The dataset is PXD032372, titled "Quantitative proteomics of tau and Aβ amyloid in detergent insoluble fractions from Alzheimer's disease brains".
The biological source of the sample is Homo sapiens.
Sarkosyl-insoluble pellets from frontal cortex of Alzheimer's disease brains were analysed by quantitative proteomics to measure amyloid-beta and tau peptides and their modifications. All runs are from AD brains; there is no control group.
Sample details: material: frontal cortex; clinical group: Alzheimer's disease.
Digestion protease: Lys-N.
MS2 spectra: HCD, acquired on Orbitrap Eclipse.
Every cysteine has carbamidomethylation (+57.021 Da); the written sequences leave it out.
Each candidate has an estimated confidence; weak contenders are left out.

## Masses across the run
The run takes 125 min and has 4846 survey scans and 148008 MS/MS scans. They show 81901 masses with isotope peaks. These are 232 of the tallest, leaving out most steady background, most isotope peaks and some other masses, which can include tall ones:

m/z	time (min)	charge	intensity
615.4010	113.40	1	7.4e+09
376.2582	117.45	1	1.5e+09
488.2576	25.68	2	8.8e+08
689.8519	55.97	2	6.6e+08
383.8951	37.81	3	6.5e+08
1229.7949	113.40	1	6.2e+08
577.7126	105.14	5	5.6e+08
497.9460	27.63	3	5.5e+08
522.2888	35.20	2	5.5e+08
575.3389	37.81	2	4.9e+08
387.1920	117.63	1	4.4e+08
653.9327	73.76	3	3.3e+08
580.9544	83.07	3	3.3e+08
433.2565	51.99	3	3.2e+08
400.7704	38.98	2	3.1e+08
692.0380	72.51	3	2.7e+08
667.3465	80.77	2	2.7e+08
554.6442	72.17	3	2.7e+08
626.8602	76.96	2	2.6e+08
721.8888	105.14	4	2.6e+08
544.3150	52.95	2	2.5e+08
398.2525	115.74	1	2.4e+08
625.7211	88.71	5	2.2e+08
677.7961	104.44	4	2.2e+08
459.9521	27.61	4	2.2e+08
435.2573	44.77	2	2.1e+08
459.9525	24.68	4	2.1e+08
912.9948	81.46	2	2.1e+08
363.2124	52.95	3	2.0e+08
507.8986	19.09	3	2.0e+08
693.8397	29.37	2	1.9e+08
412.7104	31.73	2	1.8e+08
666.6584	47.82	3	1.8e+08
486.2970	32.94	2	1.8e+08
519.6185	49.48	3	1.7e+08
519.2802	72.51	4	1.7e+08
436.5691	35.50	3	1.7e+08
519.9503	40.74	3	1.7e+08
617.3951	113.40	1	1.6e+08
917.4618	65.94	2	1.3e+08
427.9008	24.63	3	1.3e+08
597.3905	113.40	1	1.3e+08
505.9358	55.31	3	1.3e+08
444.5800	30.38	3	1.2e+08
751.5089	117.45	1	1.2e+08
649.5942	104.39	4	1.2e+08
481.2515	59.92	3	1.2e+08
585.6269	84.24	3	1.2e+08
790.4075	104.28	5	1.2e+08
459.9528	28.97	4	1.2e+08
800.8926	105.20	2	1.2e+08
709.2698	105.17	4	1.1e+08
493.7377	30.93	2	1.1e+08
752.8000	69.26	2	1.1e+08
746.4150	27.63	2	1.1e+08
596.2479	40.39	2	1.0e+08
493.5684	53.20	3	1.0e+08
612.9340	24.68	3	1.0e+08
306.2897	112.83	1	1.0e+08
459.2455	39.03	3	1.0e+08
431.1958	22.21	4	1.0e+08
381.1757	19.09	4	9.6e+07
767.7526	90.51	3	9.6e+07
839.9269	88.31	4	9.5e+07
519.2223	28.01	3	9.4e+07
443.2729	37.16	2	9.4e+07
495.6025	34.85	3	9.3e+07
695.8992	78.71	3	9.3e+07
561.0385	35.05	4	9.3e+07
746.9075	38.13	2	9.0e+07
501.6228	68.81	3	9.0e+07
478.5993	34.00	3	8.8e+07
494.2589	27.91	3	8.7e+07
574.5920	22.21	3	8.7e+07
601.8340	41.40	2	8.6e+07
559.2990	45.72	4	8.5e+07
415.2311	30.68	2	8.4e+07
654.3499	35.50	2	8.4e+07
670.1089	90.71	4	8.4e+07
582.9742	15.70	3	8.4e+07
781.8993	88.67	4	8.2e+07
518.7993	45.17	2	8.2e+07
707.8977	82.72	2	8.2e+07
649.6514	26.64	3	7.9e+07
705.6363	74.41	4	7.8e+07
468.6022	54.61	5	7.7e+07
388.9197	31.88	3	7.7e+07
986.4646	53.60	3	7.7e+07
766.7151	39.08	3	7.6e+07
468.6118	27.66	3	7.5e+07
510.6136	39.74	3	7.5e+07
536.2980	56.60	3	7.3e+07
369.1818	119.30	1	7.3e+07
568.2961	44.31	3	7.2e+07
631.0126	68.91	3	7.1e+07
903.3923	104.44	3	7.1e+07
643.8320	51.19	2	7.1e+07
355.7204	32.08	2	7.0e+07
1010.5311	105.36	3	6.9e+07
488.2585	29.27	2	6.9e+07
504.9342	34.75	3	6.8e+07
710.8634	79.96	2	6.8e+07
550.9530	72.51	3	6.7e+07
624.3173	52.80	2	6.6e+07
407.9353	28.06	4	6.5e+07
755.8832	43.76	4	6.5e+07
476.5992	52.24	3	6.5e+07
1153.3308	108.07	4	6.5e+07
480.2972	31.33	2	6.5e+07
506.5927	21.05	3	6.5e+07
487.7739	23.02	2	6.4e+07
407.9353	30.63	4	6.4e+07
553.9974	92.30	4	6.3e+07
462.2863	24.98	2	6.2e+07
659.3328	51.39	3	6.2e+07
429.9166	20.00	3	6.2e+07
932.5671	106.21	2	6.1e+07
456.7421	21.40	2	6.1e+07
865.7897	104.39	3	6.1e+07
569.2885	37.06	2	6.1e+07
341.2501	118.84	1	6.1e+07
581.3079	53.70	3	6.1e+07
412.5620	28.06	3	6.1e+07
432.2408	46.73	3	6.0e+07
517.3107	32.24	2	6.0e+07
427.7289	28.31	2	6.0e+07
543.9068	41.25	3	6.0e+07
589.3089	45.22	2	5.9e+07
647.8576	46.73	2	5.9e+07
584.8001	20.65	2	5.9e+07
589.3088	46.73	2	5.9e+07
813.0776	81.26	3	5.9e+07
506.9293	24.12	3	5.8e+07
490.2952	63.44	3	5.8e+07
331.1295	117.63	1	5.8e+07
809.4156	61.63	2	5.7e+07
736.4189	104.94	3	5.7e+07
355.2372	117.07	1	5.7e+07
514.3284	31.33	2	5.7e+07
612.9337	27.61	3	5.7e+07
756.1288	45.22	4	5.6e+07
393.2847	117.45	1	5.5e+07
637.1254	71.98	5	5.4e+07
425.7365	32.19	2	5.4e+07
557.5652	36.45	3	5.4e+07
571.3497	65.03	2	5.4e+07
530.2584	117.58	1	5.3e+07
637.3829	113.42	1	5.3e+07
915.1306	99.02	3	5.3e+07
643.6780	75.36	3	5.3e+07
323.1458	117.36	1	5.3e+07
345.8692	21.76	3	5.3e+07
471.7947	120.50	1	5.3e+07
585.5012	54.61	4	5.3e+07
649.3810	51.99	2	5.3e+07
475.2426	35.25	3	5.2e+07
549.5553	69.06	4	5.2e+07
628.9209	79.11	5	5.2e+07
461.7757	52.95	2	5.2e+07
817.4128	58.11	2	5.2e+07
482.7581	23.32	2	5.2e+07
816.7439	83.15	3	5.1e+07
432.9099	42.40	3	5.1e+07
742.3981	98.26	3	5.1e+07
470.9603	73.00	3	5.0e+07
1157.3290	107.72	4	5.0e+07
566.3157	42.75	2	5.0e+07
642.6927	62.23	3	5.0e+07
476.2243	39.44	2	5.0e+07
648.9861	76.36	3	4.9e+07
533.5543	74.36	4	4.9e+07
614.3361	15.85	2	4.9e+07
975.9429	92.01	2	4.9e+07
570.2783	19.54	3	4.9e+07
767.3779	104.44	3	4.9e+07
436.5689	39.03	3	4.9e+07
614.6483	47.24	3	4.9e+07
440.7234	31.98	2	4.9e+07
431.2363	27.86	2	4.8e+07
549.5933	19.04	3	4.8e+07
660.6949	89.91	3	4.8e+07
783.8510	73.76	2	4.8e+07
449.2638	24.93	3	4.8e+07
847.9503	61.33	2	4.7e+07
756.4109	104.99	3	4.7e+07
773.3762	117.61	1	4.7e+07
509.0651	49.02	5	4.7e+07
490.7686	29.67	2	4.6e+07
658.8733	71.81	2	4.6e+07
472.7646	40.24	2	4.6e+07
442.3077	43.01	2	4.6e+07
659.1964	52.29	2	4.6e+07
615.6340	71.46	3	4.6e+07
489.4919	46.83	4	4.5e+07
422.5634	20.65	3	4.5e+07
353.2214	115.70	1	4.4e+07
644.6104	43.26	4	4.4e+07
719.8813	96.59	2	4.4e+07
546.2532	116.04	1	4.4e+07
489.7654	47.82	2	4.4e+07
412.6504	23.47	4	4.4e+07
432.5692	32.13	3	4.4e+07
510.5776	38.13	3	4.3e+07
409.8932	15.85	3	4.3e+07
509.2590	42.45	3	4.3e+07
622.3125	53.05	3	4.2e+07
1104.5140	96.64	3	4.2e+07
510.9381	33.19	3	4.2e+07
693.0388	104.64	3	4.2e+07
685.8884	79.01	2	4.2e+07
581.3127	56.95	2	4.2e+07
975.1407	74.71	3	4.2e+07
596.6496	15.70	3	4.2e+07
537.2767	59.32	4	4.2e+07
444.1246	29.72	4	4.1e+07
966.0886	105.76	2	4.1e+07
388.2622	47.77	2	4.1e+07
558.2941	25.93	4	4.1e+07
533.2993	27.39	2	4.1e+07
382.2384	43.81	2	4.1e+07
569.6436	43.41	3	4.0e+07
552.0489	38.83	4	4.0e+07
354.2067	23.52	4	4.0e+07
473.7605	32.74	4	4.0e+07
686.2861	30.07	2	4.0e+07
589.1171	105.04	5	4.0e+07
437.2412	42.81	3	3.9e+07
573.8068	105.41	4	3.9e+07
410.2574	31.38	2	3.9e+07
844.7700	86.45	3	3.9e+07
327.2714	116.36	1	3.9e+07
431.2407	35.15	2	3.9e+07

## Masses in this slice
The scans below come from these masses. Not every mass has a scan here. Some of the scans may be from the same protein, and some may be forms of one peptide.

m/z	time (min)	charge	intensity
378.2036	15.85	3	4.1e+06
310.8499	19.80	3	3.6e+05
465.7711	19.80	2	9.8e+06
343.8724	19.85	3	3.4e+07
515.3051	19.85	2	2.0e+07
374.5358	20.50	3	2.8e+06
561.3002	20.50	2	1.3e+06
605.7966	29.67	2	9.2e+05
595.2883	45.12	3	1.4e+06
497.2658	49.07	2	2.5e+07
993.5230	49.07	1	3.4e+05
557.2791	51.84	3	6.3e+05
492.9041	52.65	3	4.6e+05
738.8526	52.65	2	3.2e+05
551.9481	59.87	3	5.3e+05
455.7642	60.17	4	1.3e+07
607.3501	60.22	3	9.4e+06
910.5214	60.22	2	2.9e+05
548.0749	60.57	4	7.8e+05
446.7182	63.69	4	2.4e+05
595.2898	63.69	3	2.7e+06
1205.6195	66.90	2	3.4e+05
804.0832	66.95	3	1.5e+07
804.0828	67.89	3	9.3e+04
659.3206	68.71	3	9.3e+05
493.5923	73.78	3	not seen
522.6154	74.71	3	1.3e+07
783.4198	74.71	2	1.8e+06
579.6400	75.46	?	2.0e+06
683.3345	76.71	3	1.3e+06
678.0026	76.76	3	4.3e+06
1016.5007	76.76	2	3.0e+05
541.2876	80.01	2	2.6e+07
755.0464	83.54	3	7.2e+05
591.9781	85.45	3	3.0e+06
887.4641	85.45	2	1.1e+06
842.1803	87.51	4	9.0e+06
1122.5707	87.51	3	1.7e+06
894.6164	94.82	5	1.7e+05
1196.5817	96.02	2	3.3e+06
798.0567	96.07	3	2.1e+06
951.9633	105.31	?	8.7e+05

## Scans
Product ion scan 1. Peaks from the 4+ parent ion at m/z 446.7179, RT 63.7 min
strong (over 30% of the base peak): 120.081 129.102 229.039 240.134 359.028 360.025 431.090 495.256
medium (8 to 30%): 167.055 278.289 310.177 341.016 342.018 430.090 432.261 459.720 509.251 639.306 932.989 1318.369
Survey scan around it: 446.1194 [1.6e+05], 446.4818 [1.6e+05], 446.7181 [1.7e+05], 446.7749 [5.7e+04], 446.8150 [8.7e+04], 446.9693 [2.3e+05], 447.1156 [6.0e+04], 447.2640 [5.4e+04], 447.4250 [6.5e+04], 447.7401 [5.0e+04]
Ion assignments:
y2: 310.177
y5: 639.306
b7^2: 459.720
b8^2: 509.251
b2-18: 240.134
Rank 1: KEDIERM(ox)VQEAEKY [highly likely]

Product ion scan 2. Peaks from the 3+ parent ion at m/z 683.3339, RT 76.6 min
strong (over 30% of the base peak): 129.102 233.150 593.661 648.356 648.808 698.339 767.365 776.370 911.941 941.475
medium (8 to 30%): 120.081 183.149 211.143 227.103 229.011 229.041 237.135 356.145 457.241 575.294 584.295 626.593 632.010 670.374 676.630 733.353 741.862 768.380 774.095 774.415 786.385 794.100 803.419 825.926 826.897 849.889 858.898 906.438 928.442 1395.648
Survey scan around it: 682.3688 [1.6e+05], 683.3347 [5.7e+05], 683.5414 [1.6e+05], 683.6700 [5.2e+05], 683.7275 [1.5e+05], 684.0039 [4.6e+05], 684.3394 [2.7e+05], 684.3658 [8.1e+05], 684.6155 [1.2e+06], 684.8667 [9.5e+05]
Ion assignments:
y2: 233.150
b8: 941.475
b10^2: 584.295
b11^2: 648.808
b12^2: 698.339
b13^2: 741.862
b15^2: 858.898
b10-18^2: 575.294
b13-17^2: 733.353
b14-18^2: 776.370
b15-18^2: 849.889
int PEE: 356.145
immonium F: 120.081
Rank 1: KGETKSFYPEEVSSM(ox)VLT [highly likely]

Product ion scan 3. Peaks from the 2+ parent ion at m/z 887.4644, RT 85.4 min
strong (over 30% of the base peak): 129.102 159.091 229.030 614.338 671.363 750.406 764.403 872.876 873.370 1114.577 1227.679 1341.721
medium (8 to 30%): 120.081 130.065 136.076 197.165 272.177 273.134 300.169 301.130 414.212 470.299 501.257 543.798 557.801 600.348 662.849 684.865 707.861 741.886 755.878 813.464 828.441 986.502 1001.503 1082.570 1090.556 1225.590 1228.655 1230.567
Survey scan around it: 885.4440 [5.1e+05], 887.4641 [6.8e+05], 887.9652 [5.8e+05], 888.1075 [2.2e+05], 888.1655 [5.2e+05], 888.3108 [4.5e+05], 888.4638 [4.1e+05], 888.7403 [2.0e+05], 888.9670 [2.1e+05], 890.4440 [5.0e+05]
Ion assignments:
b4: 470.299
b8: 1001.503
b8^2: 501.257
b9: 1114.577
b9^2: 557.801
b10: 1227.679
b10^2: 614.338
b11: 1341.721
b11^2: 671.363
b12^2: 764.403
b11-17^2: 662.849
b12-17^2: 755.878
int INW: 414.212
immonium W: 159.091
Rank 1: KILDKCNEIINWLD [highly likely]

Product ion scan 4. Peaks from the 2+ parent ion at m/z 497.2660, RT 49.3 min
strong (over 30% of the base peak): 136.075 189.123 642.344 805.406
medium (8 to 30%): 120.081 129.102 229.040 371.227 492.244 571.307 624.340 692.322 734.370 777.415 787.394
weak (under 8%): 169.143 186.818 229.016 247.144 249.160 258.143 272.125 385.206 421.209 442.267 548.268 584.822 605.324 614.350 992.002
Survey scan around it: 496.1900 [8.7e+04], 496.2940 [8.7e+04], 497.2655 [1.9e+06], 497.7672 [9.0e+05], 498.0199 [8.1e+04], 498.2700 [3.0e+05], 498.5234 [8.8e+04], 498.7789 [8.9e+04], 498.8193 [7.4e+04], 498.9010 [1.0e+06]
Ion assignments:
y2: 189.123
b2: 258.143
b3: 371.227
b4: 442.267
b5: 571.307
b6: 642.344
b7: 805.406
b7-18: 787.394
a6: 614.350
a7: 777.415
int AEA: 272.125
int IAEA: 385.206
immonium Y: 136.075
Rank 1: KEIAEAYLG [almost certain]

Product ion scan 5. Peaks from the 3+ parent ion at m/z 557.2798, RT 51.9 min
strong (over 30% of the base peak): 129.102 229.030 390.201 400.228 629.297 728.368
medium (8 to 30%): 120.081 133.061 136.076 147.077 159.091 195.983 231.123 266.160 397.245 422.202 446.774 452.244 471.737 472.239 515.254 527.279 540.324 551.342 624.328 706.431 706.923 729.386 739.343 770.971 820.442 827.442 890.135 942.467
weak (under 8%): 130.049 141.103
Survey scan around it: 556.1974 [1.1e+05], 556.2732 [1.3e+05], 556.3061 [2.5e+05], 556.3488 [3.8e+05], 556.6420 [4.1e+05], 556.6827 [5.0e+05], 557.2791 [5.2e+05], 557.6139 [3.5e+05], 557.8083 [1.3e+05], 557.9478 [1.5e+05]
Ion assignments:
y4: 400.228
y5: 515.254
y6: 629.297
y7: 728.368
y8: 827.442
b2: 266.160
b3: 452.244
b6^2: 422.202
b7: 942.467
b7^2: 471.737
immonium F: 120.081
immonium W: 159.091
b7^2 iso1: 472.239
Rank 1: KHWPFM(ox)VVNDAGRP [almost certain]

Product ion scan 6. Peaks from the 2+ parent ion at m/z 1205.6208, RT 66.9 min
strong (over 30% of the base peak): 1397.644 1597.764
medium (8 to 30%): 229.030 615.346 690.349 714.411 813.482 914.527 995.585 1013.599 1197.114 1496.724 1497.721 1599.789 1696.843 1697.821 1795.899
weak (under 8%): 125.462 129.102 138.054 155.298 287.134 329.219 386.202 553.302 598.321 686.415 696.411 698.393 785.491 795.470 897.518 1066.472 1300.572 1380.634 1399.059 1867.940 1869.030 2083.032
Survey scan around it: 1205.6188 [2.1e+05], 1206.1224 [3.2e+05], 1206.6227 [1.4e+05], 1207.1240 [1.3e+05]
Ion assignments:
y6: 690.349
y9: 1066.472
y11: 1300.572
y12: 1397.644
y13: 1496.724
y14: 1597.764
y15: 1696.843
y16: 1795.899
b3: 329.219
b6: 615.346
b7: 714.411
b8: 813.482
b9: 914.527
b10: 1013.599
y12-17: 1380.634
b6-17: 598.321
b7-18: 696.411
b8-18: 795.470
b9-17: 897.518
b10-18: 995.585
a7: 686.415
a8: 785.491
precursor-17^2: 1197.114
int TNA: 287.134
int VTNA: 386.202
y13 iso1: 1497.721
Rank 1: KTVTNAVVTVPAYFNDSQRQAT [highly likely]

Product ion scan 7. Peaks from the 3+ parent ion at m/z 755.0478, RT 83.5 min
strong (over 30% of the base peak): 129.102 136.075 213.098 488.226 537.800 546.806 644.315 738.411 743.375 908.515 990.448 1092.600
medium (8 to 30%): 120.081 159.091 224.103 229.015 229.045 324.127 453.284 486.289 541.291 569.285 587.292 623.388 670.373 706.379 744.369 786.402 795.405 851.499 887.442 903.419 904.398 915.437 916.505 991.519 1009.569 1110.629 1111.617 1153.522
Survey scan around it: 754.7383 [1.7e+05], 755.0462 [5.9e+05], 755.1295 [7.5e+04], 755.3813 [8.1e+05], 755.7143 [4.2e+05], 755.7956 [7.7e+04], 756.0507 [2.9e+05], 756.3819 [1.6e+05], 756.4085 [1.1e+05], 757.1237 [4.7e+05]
Ion assignments:
y2: 213.098
y4: 488.226
y5: 587.292
y6: 644.315
y7: 743.375
y8: 903.419
y9: 990.448
y10: 1153.522
b5: 453.284
b7: 623.388
b8: 738.411
b9: 851.499
b10: 908.515
b11: 1009.569
b12: 1110.629
y3-17: 324.127
b12-18: 1092.600
b12-18^2: 546.806
immonium F: 120.081
immonium Y: 136.075
Rank 1: KGPAVGIDLGTTYSCVGVFQHG [highly likely]

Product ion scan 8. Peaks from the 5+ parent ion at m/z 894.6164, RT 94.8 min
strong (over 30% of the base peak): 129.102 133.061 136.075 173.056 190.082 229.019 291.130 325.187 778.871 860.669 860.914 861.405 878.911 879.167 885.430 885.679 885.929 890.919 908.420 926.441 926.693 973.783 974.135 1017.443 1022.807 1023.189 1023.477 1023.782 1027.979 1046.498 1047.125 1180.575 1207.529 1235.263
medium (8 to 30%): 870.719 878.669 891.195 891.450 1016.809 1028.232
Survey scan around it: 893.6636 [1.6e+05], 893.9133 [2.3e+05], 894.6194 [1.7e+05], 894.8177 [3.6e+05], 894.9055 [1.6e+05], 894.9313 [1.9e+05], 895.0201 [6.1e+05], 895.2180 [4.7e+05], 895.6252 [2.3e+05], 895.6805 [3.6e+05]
Ion assignments:
y1: 133.061
y2: 190.082
y3: 291.130
b13^2: 778.871
y2-17: 173.056
precursor-17^5: 891.195
immonium Y: 136.075
Rank 1: KFWEVISDEHGIDPTGSYHGDSDLQLERINVYYNEATGN [about even]

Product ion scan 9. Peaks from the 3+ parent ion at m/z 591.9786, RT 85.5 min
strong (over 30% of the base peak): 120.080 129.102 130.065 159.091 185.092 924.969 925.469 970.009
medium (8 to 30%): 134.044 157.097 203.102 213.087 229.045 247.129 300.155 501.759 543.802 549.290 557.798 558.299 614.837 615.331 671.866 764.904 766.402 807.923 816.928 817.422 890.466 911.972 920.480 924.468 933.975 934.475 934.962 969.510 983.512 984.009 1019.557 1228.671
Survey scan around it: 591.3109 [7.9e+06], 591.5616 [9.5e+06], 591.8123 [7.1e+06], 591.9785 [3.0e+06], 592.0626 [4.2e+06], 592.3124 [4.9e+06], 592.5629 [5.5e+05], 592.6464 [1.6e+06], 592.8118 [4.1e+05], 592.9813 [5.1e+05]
Ion assignments:
y1: 134.044
y2: 247.129
b9^2: 557.798
b8-18: 983.512
b9-17^2: 549.290
immonium W: 159.091
Rank 1: KILDKCNEIINWLD [about even]

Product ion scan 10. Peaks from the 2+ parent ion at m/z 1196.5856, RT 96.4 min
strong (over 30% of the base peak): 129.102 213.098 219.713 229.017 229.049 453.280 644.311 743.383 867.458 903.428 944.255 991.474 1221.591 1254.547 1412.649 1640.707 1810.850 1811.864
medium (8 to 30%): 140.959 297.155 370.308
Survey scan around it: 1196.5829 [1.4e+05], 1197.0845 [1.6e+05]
Compared with scan 7, this peptide measures about 129.04 Da heavier. Shared peaks include scan 7's y2, y6, y7 and y8. Moved by the same mass: scan 7's b8 to 867.458 (b9 here).
Ion assignments:
y2: 213.098
y6: 644.311
y7: 743.383
y8: 903.428
y11: 1254.547
y13: 1412.649
y15: 1640.707
y17: 1810.850
b9: 867.458
b3-18: 297.155
y17 iso1: 1811.864
Rank 1: (ac)-SKGPAVGIDLGTTYSCVGVFQHG [highly likely]

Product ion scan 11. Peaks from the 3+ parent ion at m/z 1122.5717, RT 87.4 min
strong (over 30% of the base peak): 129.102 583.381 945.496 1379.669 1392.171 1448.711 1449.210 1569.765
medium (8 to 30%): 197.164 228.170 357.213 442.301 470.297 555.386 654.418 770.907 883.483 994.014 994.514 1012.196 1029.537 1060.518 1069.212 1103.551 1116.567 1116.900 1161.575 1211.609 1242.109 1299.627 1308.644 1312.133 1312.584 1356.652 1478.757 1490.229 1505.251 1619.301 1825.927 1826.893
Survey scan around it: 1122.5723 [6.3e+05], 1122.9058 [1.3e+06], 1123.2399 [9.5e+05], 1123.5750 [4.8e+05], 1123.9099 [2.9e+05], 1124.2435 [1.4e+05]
Ion assignments:
y9: 945.496
y10: 1060.518
y11: 1161.575
y12: 1308.644
y13: 1379.669
y14: 1478.757
y23^2: 1242.109
y24^2: 1299.627
y25^2: 1356.652
y26^2: 1392.171
y27^2: 1448.711
y28^2: 1505.251
y29^2: 1569.765
y30^2: 1619.301
b2: 228.170
b3: 357.213
b4: 470.297
b5: 583.381
b6: 654.418
b8: 883.483
b14^2: 770.907
b18^2: 994.014
b19^2: 1029.537
b9-17: 994.514
a4: 442.301
a5: 555.386
precursor-18^3: 1116.567
precursor-17^3: 1116.900
y27^2 iso1: 1449.210
Rank 1: KVEIIANDQGNRTTPSYVAFTDTERLIGDAA [almost certain]

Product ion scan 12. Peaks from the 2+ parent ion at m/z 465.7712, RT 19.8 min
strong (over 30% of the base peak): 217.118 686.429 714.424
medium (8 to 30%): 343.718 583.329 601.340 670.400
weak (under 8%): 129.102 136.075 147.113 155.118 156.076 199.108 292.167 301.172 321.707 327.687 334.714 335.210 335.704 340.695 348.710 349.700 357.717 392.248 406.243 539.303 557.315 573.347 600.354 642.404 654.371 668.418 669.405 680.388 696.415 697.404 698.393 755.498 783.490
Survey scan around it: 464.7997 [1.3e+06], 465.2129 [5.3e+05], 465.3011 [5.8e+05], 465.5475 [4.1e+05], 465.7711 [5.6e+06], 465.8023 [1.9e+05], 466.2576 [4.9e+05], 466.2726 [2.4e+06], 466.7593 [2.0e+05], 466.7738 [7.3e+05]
Ion assignments:
y2: 217.118
b5: 601.340
b5^2: 301.172
b6: 714.424
b6^2: 357.717
b7^2: 406.243
y2-18: 199.108
b5-18: 583.329
b5-18^2: 292.167
b6-18: 696.415
b6-17: 697.404
b6-18^2: 348.710
a5: 573.347
a6: 686.429
Rank 1: KRNTTIPT [highly likely]

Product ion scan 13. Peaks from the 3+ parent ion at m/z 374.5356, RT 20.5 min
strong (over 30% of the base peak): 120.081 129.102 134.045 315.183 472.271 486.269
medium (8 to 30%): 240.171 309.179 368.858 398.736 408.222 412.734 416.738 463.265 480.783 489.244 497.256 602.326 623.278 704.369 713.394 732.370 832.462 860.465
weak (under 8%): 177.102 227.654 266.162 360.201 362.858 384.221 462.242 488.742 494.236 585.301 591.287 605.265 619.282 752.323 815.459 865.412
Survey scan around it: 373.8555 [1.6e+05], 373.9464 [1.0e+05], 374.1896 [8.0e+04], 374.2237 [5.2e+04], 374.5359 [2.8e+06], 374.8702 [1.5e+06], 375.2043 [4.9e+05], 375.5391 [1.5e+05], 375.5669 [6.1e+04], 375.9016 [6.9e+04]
Ion assignments:
y1: 134.045
y4: 494.236
y5: 623.278
y6: 752.323
y7: 865.412
y8^2: 497.256
b2^2: 129.102
y5-18: 605.265
y8-17^2: 488.742
b2-17: 240.171
b6-17^2: 384.221
b7-17^2: 412.734
b8-17^2: 486.269
precursor-17^3: 368.858
immonium F: 120.081
Rank 1: KKLEERGFD [almost certain]

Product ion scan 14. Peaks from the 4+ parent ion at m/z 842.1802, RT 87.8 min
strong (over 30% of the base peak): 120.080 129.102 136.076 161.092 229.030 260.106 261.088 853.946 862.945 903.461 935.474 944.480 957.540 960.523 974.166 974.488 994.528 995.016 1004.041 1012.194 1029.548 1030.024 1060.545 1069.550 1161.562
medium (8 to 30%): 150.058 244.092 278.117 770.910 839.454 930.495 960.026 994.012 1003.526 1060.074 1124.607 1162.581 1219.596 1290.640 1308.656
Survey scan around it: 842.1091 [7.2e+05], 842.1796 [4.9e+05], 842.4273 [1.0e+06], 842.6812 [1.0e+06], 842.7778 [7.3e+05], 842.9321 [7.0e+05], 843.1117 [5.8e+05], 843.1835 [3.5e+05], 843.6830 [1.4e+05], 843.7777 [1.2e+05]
The same neutral mass as scan 11, in a different charge state and at about the same time. Shared peaks include scan 11's b14^2, b18^2, b19^2, y11 and y12.
Ion assignments:
y2: 161.092
y10: 1060.545
y11: 1161.562
y12: 1308.656
b14^2: 770.910
b16^2: 862.945
b17^2: 944.480
b18^2: 994.012
b19^2: 1029.548
b26^3: 974.166
y12-18: 1290.640
b9-17: 994.528
b16-18^2: 853.946
b17-18^2: 935.474
int DQ: 244.092
immonium F: 120.080
immonium Y: 136.076
Rank 1: KVEIIANDQGNRTTPSYVAFTDTERLIGDAA [highly likely]

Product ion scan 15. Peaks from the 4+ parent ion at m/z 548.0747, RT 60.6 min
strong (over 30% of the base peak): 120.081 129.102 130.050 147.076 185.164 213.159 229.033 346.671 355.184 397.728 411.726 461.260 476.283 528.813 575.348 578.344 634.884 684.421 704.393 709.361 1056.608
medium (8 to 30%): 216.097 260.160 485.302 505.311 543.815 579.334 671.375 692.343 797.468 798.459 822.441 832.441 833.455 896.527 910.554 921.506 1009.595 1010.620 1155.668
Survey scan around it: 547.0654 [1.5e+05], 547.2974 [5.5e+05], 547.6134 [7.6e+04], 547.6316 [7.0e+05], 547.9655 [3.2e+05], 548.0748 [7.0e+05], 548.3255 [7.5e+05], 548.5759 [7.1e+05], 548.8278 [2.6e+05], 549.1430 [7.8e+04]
Ion assignments:
y1: 147.076
y2: 260.160
y4: 485.302
y10: 1056.608
y10^2: 528.813
y11: 1155.668
y11^2: 578.344
y12^2: 634.884
y13^2: 684.421
b6: 709.361
b6^2: 355.184
b7: 822.441
b7^2: 411.726
b8: 921.506
b8^2: 461.260
y1-17: 130.050
b6-17: 692.343
b6-17^2: 346.671
precursor-17^4: 543.815
int IV-28: 185.164
int IV: 213.159
int SQ: 216.097
Rank 1: KSQIHDIVLVGGSTRIPKIQ [highly likely]

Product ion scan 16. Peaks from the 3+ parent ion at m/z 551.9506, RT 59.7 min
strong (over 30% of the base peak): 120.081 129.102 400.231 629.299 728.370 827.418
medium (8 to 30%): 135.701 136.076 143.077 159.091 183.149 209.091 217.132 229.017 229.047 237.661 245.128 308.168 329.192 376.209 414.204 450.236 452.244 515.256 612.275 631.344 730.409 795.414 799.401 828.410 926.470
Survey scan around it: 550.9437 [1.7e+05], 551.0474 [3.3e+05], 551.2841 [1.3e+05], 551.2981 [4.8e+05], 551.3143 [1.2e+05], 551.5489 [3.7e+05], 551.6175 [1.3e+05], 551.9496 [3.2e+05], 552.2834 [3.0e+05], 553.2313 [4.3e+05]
Relative to scan 5, this peptide measures about 15.99 Da lighter. Recurring here: that scan's b3, y4, y5, y6 and y7. Moved by the same mass, divided by the ion's charge: scan 5's b6^2 to 414.204, b7 to 926.470.
Ion assignments:
y3: 329.192
y4: 400.231
y5: 515.256
y6: 629.299
y7: 728.370
b3: 452.244
b6^2: 414.204
b7: 926.470
y6-17: 612.275
precursor^2: 827.418
int PF-28: 217.132
int PF: 245.128
immonium F: 120.081
immonium W: 159.091
Rank 1: KHWPFMVVNDAGRP [almost certain]

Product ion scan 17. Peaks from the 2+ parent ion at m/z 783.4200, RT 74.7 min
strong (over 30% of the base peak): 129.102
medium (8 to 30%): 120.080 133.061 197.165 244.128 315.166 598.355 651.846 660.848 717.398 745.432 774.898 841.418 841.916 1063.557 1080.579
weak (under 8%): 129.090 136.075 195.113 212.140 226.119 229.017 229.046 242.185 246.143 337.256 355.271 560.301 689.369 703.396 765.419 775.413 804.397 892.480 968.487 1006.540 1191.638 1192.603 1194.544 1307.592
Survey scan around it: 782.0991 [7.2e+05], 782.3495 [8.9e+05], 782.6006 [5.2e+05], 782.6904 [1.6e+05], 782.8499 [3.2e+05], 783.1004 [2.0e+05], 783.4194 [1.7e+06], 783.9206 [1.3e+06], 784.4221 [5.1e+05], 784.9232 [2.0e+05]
Ion assignments:
y1: 133.061
y2: 246.143
y5: 560.301
y8: 968.487
b2: 242.185
b3: 355.271
b5: 598.355
b6: 745.432
b7: 892.480
b8: 1006.540
b9: 1063.557
b10: 1191.638
b11^2: 660.848
b12^2: 717.398
y7-17: 804.397
y10-17: 1194.544
b3-18: 337.256
b11-18^2: 651.846
precursor-17^2: 774.898
int GKE: 315.166
immonium F: 120.080
Rank 1: KLLQDFFNGKELN [almost certain]

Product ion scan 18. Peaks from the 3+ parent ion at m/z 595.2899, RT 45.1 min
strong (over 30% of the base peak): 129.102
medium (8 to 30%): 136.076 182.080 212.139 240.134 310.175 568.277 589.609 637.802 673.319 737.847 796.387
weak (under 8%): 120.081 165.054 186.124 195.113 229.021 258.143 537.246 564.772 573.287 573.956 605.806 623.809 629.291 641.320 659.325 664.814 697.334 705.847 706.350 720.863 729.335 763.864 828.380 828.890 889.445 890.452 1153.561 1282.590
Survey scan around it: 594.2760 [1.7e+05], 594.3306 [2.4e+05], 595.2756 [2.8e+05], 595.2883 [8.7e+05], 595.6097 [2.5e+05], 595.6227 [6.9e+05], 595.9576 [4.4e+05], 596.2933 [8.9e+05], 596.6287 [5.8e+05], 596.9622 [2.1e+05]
Ion assignments:
y1: 182.080
y2: 310.175
y11^2: 706.350
y12^2: 763.864
y13^2: 828.380
b2: 258.143
b9^2: 573.287
b10^2: 637.802
b11^2: 673.319
b12^2: 737.847
y11-18^2: 697.334
b2-18: 240.134
b9-17^2: 564.772
b10-17^2: 629.291
b11-17^2: 664.814
b12-17^2: 729.335
precursor-64^3: 573.956
precursor-17^3: 589.609
immonium Y: 136.076
Rank 1: KEDIERM(ox)VQEAEKY [almost certain]

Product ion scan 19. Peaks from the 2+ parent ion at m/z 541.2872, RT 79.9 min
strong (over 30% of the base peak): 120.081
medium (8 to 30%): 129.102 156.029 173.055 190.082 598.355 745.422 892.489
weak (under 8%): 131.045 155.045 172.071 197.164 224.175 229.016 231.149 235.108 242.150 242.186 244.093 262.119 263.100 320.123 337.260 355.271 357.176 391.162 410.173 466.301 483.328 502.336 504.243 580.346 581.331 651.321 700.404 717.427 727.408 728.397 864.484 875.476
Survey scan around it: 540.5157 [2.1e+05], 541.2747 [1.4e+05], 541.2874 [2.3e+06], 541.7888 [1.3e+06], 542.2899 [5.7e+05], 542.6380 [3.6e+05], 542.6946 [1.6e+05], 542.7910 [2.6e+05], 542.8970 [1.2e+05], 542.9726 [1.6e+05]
Against scan 17, the neutral mass is about 484.27 Da lighter. Shared peaks include scan 17's b2, b3, b5, b6 and b7.
Ion assignments:
y2: 190.082
b2: 242.186
b3: 355.271
b4: 483.328
b5: 598.355
b6: 745.422
b7: 892.489
y2-18: 172.071
y2-17: 173.055
y3-17: 320.123
b2-18: 224.175
b3-18: 337.260
b4-17: 466.301
b5-18: 580.346
b5-17: 581.331
b6-18: 727.408
b6-17: 728.397
a6: 717.427
int DF-28: 235.108
int LQ: 242.150
int QD: 244.093
int FN: 262.119
int DF: 263.100
int LQD: 357.176
int QDF: 391.162
int DFF: 410.173
int LQDF: 504.243
immonium F: 120.081
Rank 1: KLLQDFFNG [almost certain]

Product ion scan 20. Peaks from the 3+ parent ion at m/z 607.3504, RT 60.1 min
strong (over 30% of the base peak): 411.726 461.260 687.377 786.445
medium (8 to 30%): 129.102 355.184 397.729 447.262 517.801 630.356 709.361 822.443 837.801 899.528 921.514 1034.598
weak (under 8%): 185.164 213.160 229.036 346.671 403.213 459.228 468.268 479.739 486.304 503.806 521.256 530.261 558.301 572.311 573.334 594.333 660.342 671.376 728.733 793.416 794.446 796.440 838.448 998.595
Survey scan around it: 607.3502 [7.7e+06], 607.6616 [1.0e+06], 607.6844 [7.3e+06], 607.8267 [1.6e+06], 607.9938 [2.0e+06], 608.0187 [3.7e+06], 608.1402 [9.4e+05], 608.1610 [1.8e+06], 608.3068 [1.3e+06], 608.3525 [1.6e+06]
Against scan 15, the neutral mass is about 369.24 Da lighter. Recurring here: that scan's b6, b6^2, b7, b7^2, b8 and b8^2. Moved by the same mass: that scan's y10 to 687.377 (y7 here), y11 to 786.445 (y8 here).
Ion assignments:
y4: 486.304
y5: 573.334
y6: 630.356
y7: 687.377
y8: 786.445
y9: 899.528
y10: 998.595
b5: 594.333
b6: 709.361
b6^2: 355.184
b7: 822.443
b7^2: 411.726
b8: 921.514
b8^2: 461.260
b9: 1034.598
b9^2: 517.801
b15^2: 796.440
y15-17^2: 794.446
b6-17^2: 346.671
b7-17^2: 403.213
int IV-28: 185.164
int IV: 213.160
Rank 1: KSQIHDIVLVGGSTRIP [almost certain]

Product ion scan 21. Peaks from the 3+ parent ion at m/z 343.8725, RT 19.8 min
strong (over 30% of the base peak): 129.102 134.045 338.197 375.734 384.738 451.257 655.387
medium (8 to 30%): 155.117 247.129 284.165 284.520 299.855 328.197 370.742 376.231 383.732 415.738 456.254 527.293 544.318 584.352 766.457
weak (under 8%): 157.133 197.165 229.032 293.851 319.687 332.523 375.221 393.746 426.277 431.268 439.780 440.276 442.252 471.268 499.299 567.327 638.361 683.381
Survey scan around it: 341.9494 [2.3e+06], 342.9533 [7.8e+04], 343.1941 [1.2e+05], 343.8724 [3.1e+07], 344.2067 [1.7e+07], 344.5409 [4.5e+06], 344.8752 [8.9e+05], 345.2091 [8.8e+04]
Ion assignments:
y1: 134.045
y2: 247.129
y3: 375.221
y7^2: 415.738
y8^2: 451.257
b5: 584.352
b6: 655.387
b6^2: 328.197
y8-18^2: 442.252
b5-17: 567.327
b5-17^2: 284.165
b6-17: 638.361
b6-17^2: 319.687
b7-17: 766.457
b7-17^2: 383.732
b8-18^2: 439.780
b8-17^2: 440.276
precursor-17^3: 338.197
int ALRD: 456.254
int RDAK: 471.268
Rank 1: KALRDAKLD [almost certain]

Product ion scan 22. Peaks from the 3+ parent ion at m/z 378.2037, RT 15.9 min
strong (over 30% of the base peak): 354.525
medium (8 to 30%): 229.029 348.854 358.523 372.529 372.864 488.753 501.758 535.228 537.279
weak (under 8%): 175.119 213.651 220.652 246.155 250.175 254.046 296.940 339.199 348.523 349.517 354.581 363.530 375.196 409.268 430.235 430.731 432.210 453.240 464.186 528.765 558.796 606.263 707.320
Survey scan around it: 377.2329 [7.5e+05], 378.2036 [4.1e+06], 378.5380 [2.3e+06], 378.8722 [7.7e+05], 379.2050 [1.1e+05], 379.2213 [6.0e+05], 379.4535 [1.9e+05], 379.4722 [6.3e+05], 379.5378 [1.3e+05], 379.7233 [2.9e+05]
Ion assignments:
y2: 246.155
y3: 375.196
y4: 535.228
y5: 606.263
y6: 707.320
y7^2: 432.210
y8^2: 488.753
b3^2: 213.651
b3-17: 409.268
precursor-17^3: 372.529
precursor-17^3 iso1: 372.864
Rank 1: RLRTACERA [almost certain]

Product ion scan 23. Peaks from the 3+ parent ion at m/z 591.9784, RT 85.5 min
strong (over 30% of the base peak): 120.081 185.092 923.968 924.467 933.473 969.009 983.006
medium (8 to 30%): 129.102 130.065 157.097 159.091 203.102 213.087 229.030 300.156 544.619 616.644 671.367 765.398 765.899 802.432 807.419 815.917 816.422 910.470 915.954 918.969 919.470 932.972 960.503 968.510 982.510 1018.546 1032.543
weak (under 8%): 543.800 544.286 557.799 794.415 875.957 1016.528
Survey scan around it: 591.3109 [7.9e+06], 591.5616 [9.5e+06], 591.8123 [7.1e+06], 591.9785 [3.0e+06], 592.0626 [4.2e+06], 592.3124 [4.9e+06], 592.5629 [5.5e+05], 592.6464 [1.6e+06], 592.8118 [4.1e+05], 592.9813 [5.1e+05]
Ion assignments:
b9^2: 557.799
b11^2: 671.367
immonium W: 159.091
Rank 1: KILDKCNEIINWLD [about even]

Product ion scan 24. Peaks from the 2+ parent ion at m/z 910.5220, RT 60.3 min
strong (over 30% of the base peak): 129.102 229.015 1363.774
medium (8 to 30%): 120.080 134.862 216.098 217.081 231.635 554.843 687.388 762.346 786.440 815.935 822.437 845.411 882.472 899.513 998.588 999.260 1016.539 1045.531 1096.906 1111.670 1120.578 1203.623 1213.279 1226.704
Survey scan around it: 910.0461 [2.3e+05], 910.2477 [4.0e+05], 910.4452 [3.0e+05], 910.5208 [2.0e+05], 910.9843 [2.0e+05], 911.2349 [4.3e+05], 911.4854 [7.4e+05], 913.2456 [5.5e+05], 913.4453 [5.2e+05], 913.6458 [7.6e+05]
Same neutral mass as scan 20, in a different charge state and at about the same time. The peaks in common include scan 20's b7, y7, y8, y9 and y10.
Ion assignments:
y7: 687.388
y8: 786.440
y9: 899.513
y10: 998.588
y11: 1111.670
y12: 1226.704
y13: 1363.774
b7: 822.437
Rank 1: KSQIHDIVLVGGSTRIP [highly likely]

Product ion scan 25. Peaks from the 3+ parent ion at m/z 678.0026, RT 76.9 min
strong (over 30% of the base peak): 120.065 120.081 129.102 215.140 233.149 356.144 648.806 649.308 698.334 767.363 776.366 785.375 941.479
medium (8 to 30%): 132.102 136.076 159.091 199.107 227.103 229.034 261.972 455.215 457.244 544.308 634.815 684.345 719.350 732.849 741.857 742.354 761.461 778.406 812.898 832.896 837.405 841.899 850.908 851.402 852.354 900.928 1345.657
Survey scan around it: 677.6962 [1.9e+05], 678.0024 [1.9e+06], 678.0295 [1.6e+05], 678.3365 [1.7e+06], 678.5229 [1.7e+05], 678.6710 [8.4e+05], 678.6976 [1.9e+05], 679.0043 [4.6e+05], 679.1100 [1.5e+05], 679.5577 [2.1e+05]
Against scan 2, this peptide measures about 15.99 Da lighter. Shared peaks include that scan's b8, b11^2, b12^2, b13^2 and y2.
Ion assignments:
y1: 120.065
y2: 233.149
b5: 544.308
b7: 778.406
b8: 941.479
b11^2: 648.806
b12^2: 698.334
b13^2: 741.857
b14^2: 785.375
y2-18: 215.140
b13-18^2: 732.849
b14-18^2: 776.366
b15-18^2: 841.899
int PE-28: 199.107
int PE: 227.103
int PEE: 356.144
int PEEV: 455.215
immonium F: 120.081
immonium Y: 136.076
b11^2 iso1: 649.308
b13^2 iso1: 742.354
Rank 1: KGETKSFYPEEVSSMVLT [almost certain]

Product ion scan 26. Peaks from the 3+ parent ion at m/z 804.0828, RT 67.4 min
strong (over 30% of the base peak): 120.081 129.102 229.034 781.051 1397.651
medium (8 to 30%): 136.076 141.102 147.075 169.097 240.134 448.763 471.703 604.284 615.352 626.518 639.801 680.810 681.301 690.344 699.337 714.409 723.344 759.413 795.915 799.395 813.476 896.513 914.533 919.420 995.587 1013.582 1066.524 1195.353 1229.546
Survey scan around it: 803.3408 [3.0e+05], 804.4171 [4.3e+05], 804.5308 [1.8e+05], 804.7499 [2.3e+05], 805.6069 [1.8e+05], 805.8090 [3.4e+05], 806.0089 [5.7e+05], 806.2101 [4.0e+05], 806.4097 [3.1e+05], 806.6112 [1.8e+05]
Same neutral mass as scan 6, in a different charge state. Shared peaks include that scan's b6, b7, b8, b9, b10, y6 and y12.
Ion assignments:
y6: 690.344
y8: 919.420
y10: 1229.546
y12: 1397.651
y12^2: 699.337
y14^2: 799.395
b6: 615.352
b7: 714.409
b8: 813.476
b9: 914.533
b10: 1013.582
b9-18: 896.513
b9-18^2: 448.763
b10-18: 995.587
int PA-28: 141.102
int PA: 169.097
immonium F: 120.081
immonium Y: 136.076
Rank 1: KTVTNAVVTVPAYFNDSQRQAT [highly likely]

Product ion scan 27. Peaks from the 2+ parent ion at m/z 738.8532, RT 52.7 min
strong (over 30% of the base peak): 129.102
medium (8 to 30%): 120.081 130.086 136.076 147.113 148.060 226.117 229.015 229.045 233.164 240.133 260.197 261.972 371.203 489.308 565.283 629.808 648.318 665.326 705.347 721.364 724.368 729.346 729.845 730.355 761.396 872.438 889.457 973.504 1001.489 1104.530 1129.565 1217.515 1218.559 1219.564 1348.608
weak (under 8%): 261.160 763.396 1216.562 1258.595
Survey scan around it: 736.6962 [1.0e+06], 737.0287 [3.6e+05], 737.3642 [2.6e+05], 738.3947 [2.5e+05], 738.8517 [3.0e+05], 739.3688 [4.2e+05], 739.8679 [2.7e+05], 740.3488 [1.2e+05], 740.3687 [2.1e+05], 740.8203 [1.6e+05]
Ion assignments:
y1: 148.060
y9: 1104.530
y10: 1219.564
y11: 1348.608
b8: 1001.489
b9: 1129.565
b9^2: 565.283
b10: 1258.595
b10^2: 629.808
b11^2: 665.326
b2-18: 240.133
precursor-18^2: 729.845
precursor-17^2: 730.355
Rank 1: KEDIERMVQEAE [almost certain]

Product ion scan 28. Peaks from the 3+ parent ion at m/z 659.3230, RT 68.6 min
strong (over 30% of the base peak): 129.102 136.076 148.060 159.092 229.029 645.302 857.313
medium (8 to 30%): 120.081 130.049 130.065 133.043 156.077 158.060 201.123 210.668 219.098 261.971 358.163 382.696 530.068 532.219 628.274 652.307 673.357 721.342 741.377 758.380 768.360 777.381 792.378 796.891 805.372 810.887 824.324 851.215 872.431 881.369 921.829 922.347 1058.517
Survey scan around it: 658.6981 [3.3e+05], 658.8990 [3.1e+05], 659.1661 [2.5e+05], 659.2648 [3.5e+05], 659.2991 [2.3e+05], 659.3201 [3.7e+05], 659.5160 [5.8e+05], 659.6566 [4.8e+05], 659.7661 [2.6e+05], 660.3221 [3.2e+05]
Ion assignments:
y1: 148.060
y2: 219.098
y7: 805.372
b4: 532.219
b5: 645.302
b6: 758.380
b7: 872.431
b8: 1058.517
y1-18: 130.049
b5-17: 628.274
immonium C(cam): 133.043
immonium W: 159.092
Rank 1: KCNEIINWLDKNQTAE [almost certain]

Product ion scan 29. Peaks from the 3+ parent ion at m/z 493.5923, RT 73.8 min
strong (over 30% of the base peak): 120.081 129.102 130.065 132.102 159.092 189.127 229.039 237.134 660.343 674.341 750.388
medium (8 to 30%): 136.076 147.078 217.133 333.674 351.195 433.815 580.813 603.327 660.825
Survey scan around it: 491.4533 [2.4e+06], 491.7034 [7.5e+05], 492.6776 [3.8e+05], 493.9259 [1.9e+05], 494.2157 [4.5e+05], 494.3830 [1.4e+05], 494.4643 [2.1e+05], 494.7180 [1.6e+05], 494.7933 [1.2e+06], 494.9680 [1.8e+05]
Ion assignments:
y1: 132.102
y4: 603.327
y5: 750.388
b2^2: 129.102
b10^2: 674.341
immonium F: 120.081
immonium W: 159.092
Rank 1: KKDEDLFREWL [highly likely]

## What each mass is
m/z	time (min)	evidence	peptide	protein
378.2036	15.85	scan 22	RLRTACERA	HSPA8 (or a close relative)
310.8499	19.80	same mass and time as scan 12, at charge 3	KRNTTIPT	HSPA8 (or a close relative)
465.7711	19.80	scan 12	KRNTTIPT	HSPA8 (or a close relative)
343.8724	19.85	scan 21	KALRDAKLD	HSPA8 (or a close relative)
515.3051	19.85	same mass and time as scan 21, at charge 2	KALRDAKLD	HSPA8 (or a close relative)
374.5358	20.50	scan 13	KKLEERGFD	BANF1
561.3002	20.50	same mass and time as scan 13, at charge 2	KKLEERGFD	BANF1
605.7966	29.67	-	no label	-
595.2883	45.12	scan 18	KEDIERM(ox)VQEAEKY	HSPA8
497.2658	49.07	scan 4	KEIAEAYLG	HSPA8 (or a close relative)
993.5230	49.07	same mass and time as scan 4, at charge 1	KEIAEAYLG	HSPA8 (or a close relative)
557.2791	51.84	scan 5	KHWPFM(ox)VVNDAGRP	HSPA8
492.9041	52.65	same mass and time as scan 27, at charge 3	KEDIERMVQEAE	HSPA8
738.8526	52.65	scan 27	KEDIERMVQEAE	HSPA8
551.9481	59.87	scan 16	KHWPFMVVNDAGRP	HSPA8
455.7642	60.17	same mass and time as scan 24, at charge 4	KSQIHDIVLVGGSTRIP	HSPA8
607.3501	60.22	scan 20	KSQIHDIVLVGGSTRIP	HSPA8
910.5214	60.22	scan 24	KSQIHDIVLVGGSTRIP	HSPA8
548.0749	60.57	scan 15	KSQIHDIVLVGGSTRIPKIQ	HSPA8
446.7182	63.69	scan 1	KEDIERM(ox)VQEAEKY	HSPA8
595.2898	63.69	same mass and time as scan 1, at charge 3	KEDIERM(ox)VQEAEKY	HSPA8
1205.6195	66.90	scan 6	KTVTNAVVTVPAYFNDSQRQAT	HSPA8
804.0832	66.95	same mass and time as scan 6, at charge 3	KTVTNAVVTVPAYFNDSQRQAT	HSPA8
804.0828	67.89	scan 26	KTVTNAVVTVPAYFNDSQRQAT	HSPA8
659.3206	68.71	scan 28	KCNEIINWLDKNQTAE	HSPA8
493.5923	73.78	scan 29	KKDEDLFREWL	BANF1
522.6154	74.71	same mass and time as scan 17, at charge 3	KLLQDFFNGKELN	HSPA8 (or a close relative)
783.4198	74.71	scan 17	KLLQDFFNGKELN	HSPA8 (or a close relative)
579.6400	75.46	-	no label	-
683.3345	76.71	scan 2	KGETKSFYPEEVSSM(ox)VLT	HSPA8
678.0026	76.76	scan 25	KGETKSFYPEEVSSMVLT	HSPA8
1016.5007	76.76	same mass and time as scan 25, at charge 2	KGETKSFYPEEVSSMVLT	HSPA8
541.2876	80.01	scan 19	KLLQDFFNG	HSPA8 (or a close relative)
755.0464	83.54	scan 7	KGPAVGIDLGTTYSCVGVFQHG	HSPA8
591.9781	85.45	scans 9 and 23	KILDKCNEIINWLD (uncertain)	HSPA8, if the peptide is right
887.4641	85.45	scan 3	KILDKCNEIINWLD	HSPA8
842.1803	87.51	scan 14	KVEIIANDQGNRTTPSYVAFTDTERLIGDAA	HSPA8 (or a close relative)
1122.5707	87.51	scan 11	KVEIIANDQGNRTTPSYVAFTDTERLIGDAA	HSPA8 (or a close relative)
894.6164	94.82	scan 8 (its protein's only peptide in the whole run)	KFWEVISDEHGIDPTGSYHGDSDLQLERINVYYNEATGN (uncertain)	TUBB2B, if the peptide is right (rests on one peptide)
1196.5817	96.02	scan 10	(ac)-SKGPAVGIDLGTTYSCVGVFQHG	HSPA8
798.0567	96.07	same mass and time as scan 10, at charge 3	(ac)-SKGPAVGIDLGTTYSCVGVFQHG	HSPA8
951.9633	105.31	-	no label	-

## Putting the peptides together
- Scans 1, 2, 3, 4, 5, 6, 7, 10, 11, 12, 14, 15, 16, 17, 18, 19, 20, 21, 22, 24, 25, 26, 27 and 28: 18 peptides of Heat shock cognate 71 kDa protein (HSPA8, P11142). These scans cover residues 2-55, 88-101, 108-125, 128-158, 262-270, 319-360, 415-422, 512-525 and 569-588 of its 646 residues. 7 of the peptides could also come from a close relative. Scans 9 and 23 may belong here too.
- Scans 13 and 29: 2 peptides of Barrier-to-autointegration factor (BANF1, O75531). These scans cover residues 32-40 and 53-63 of its 89 residues.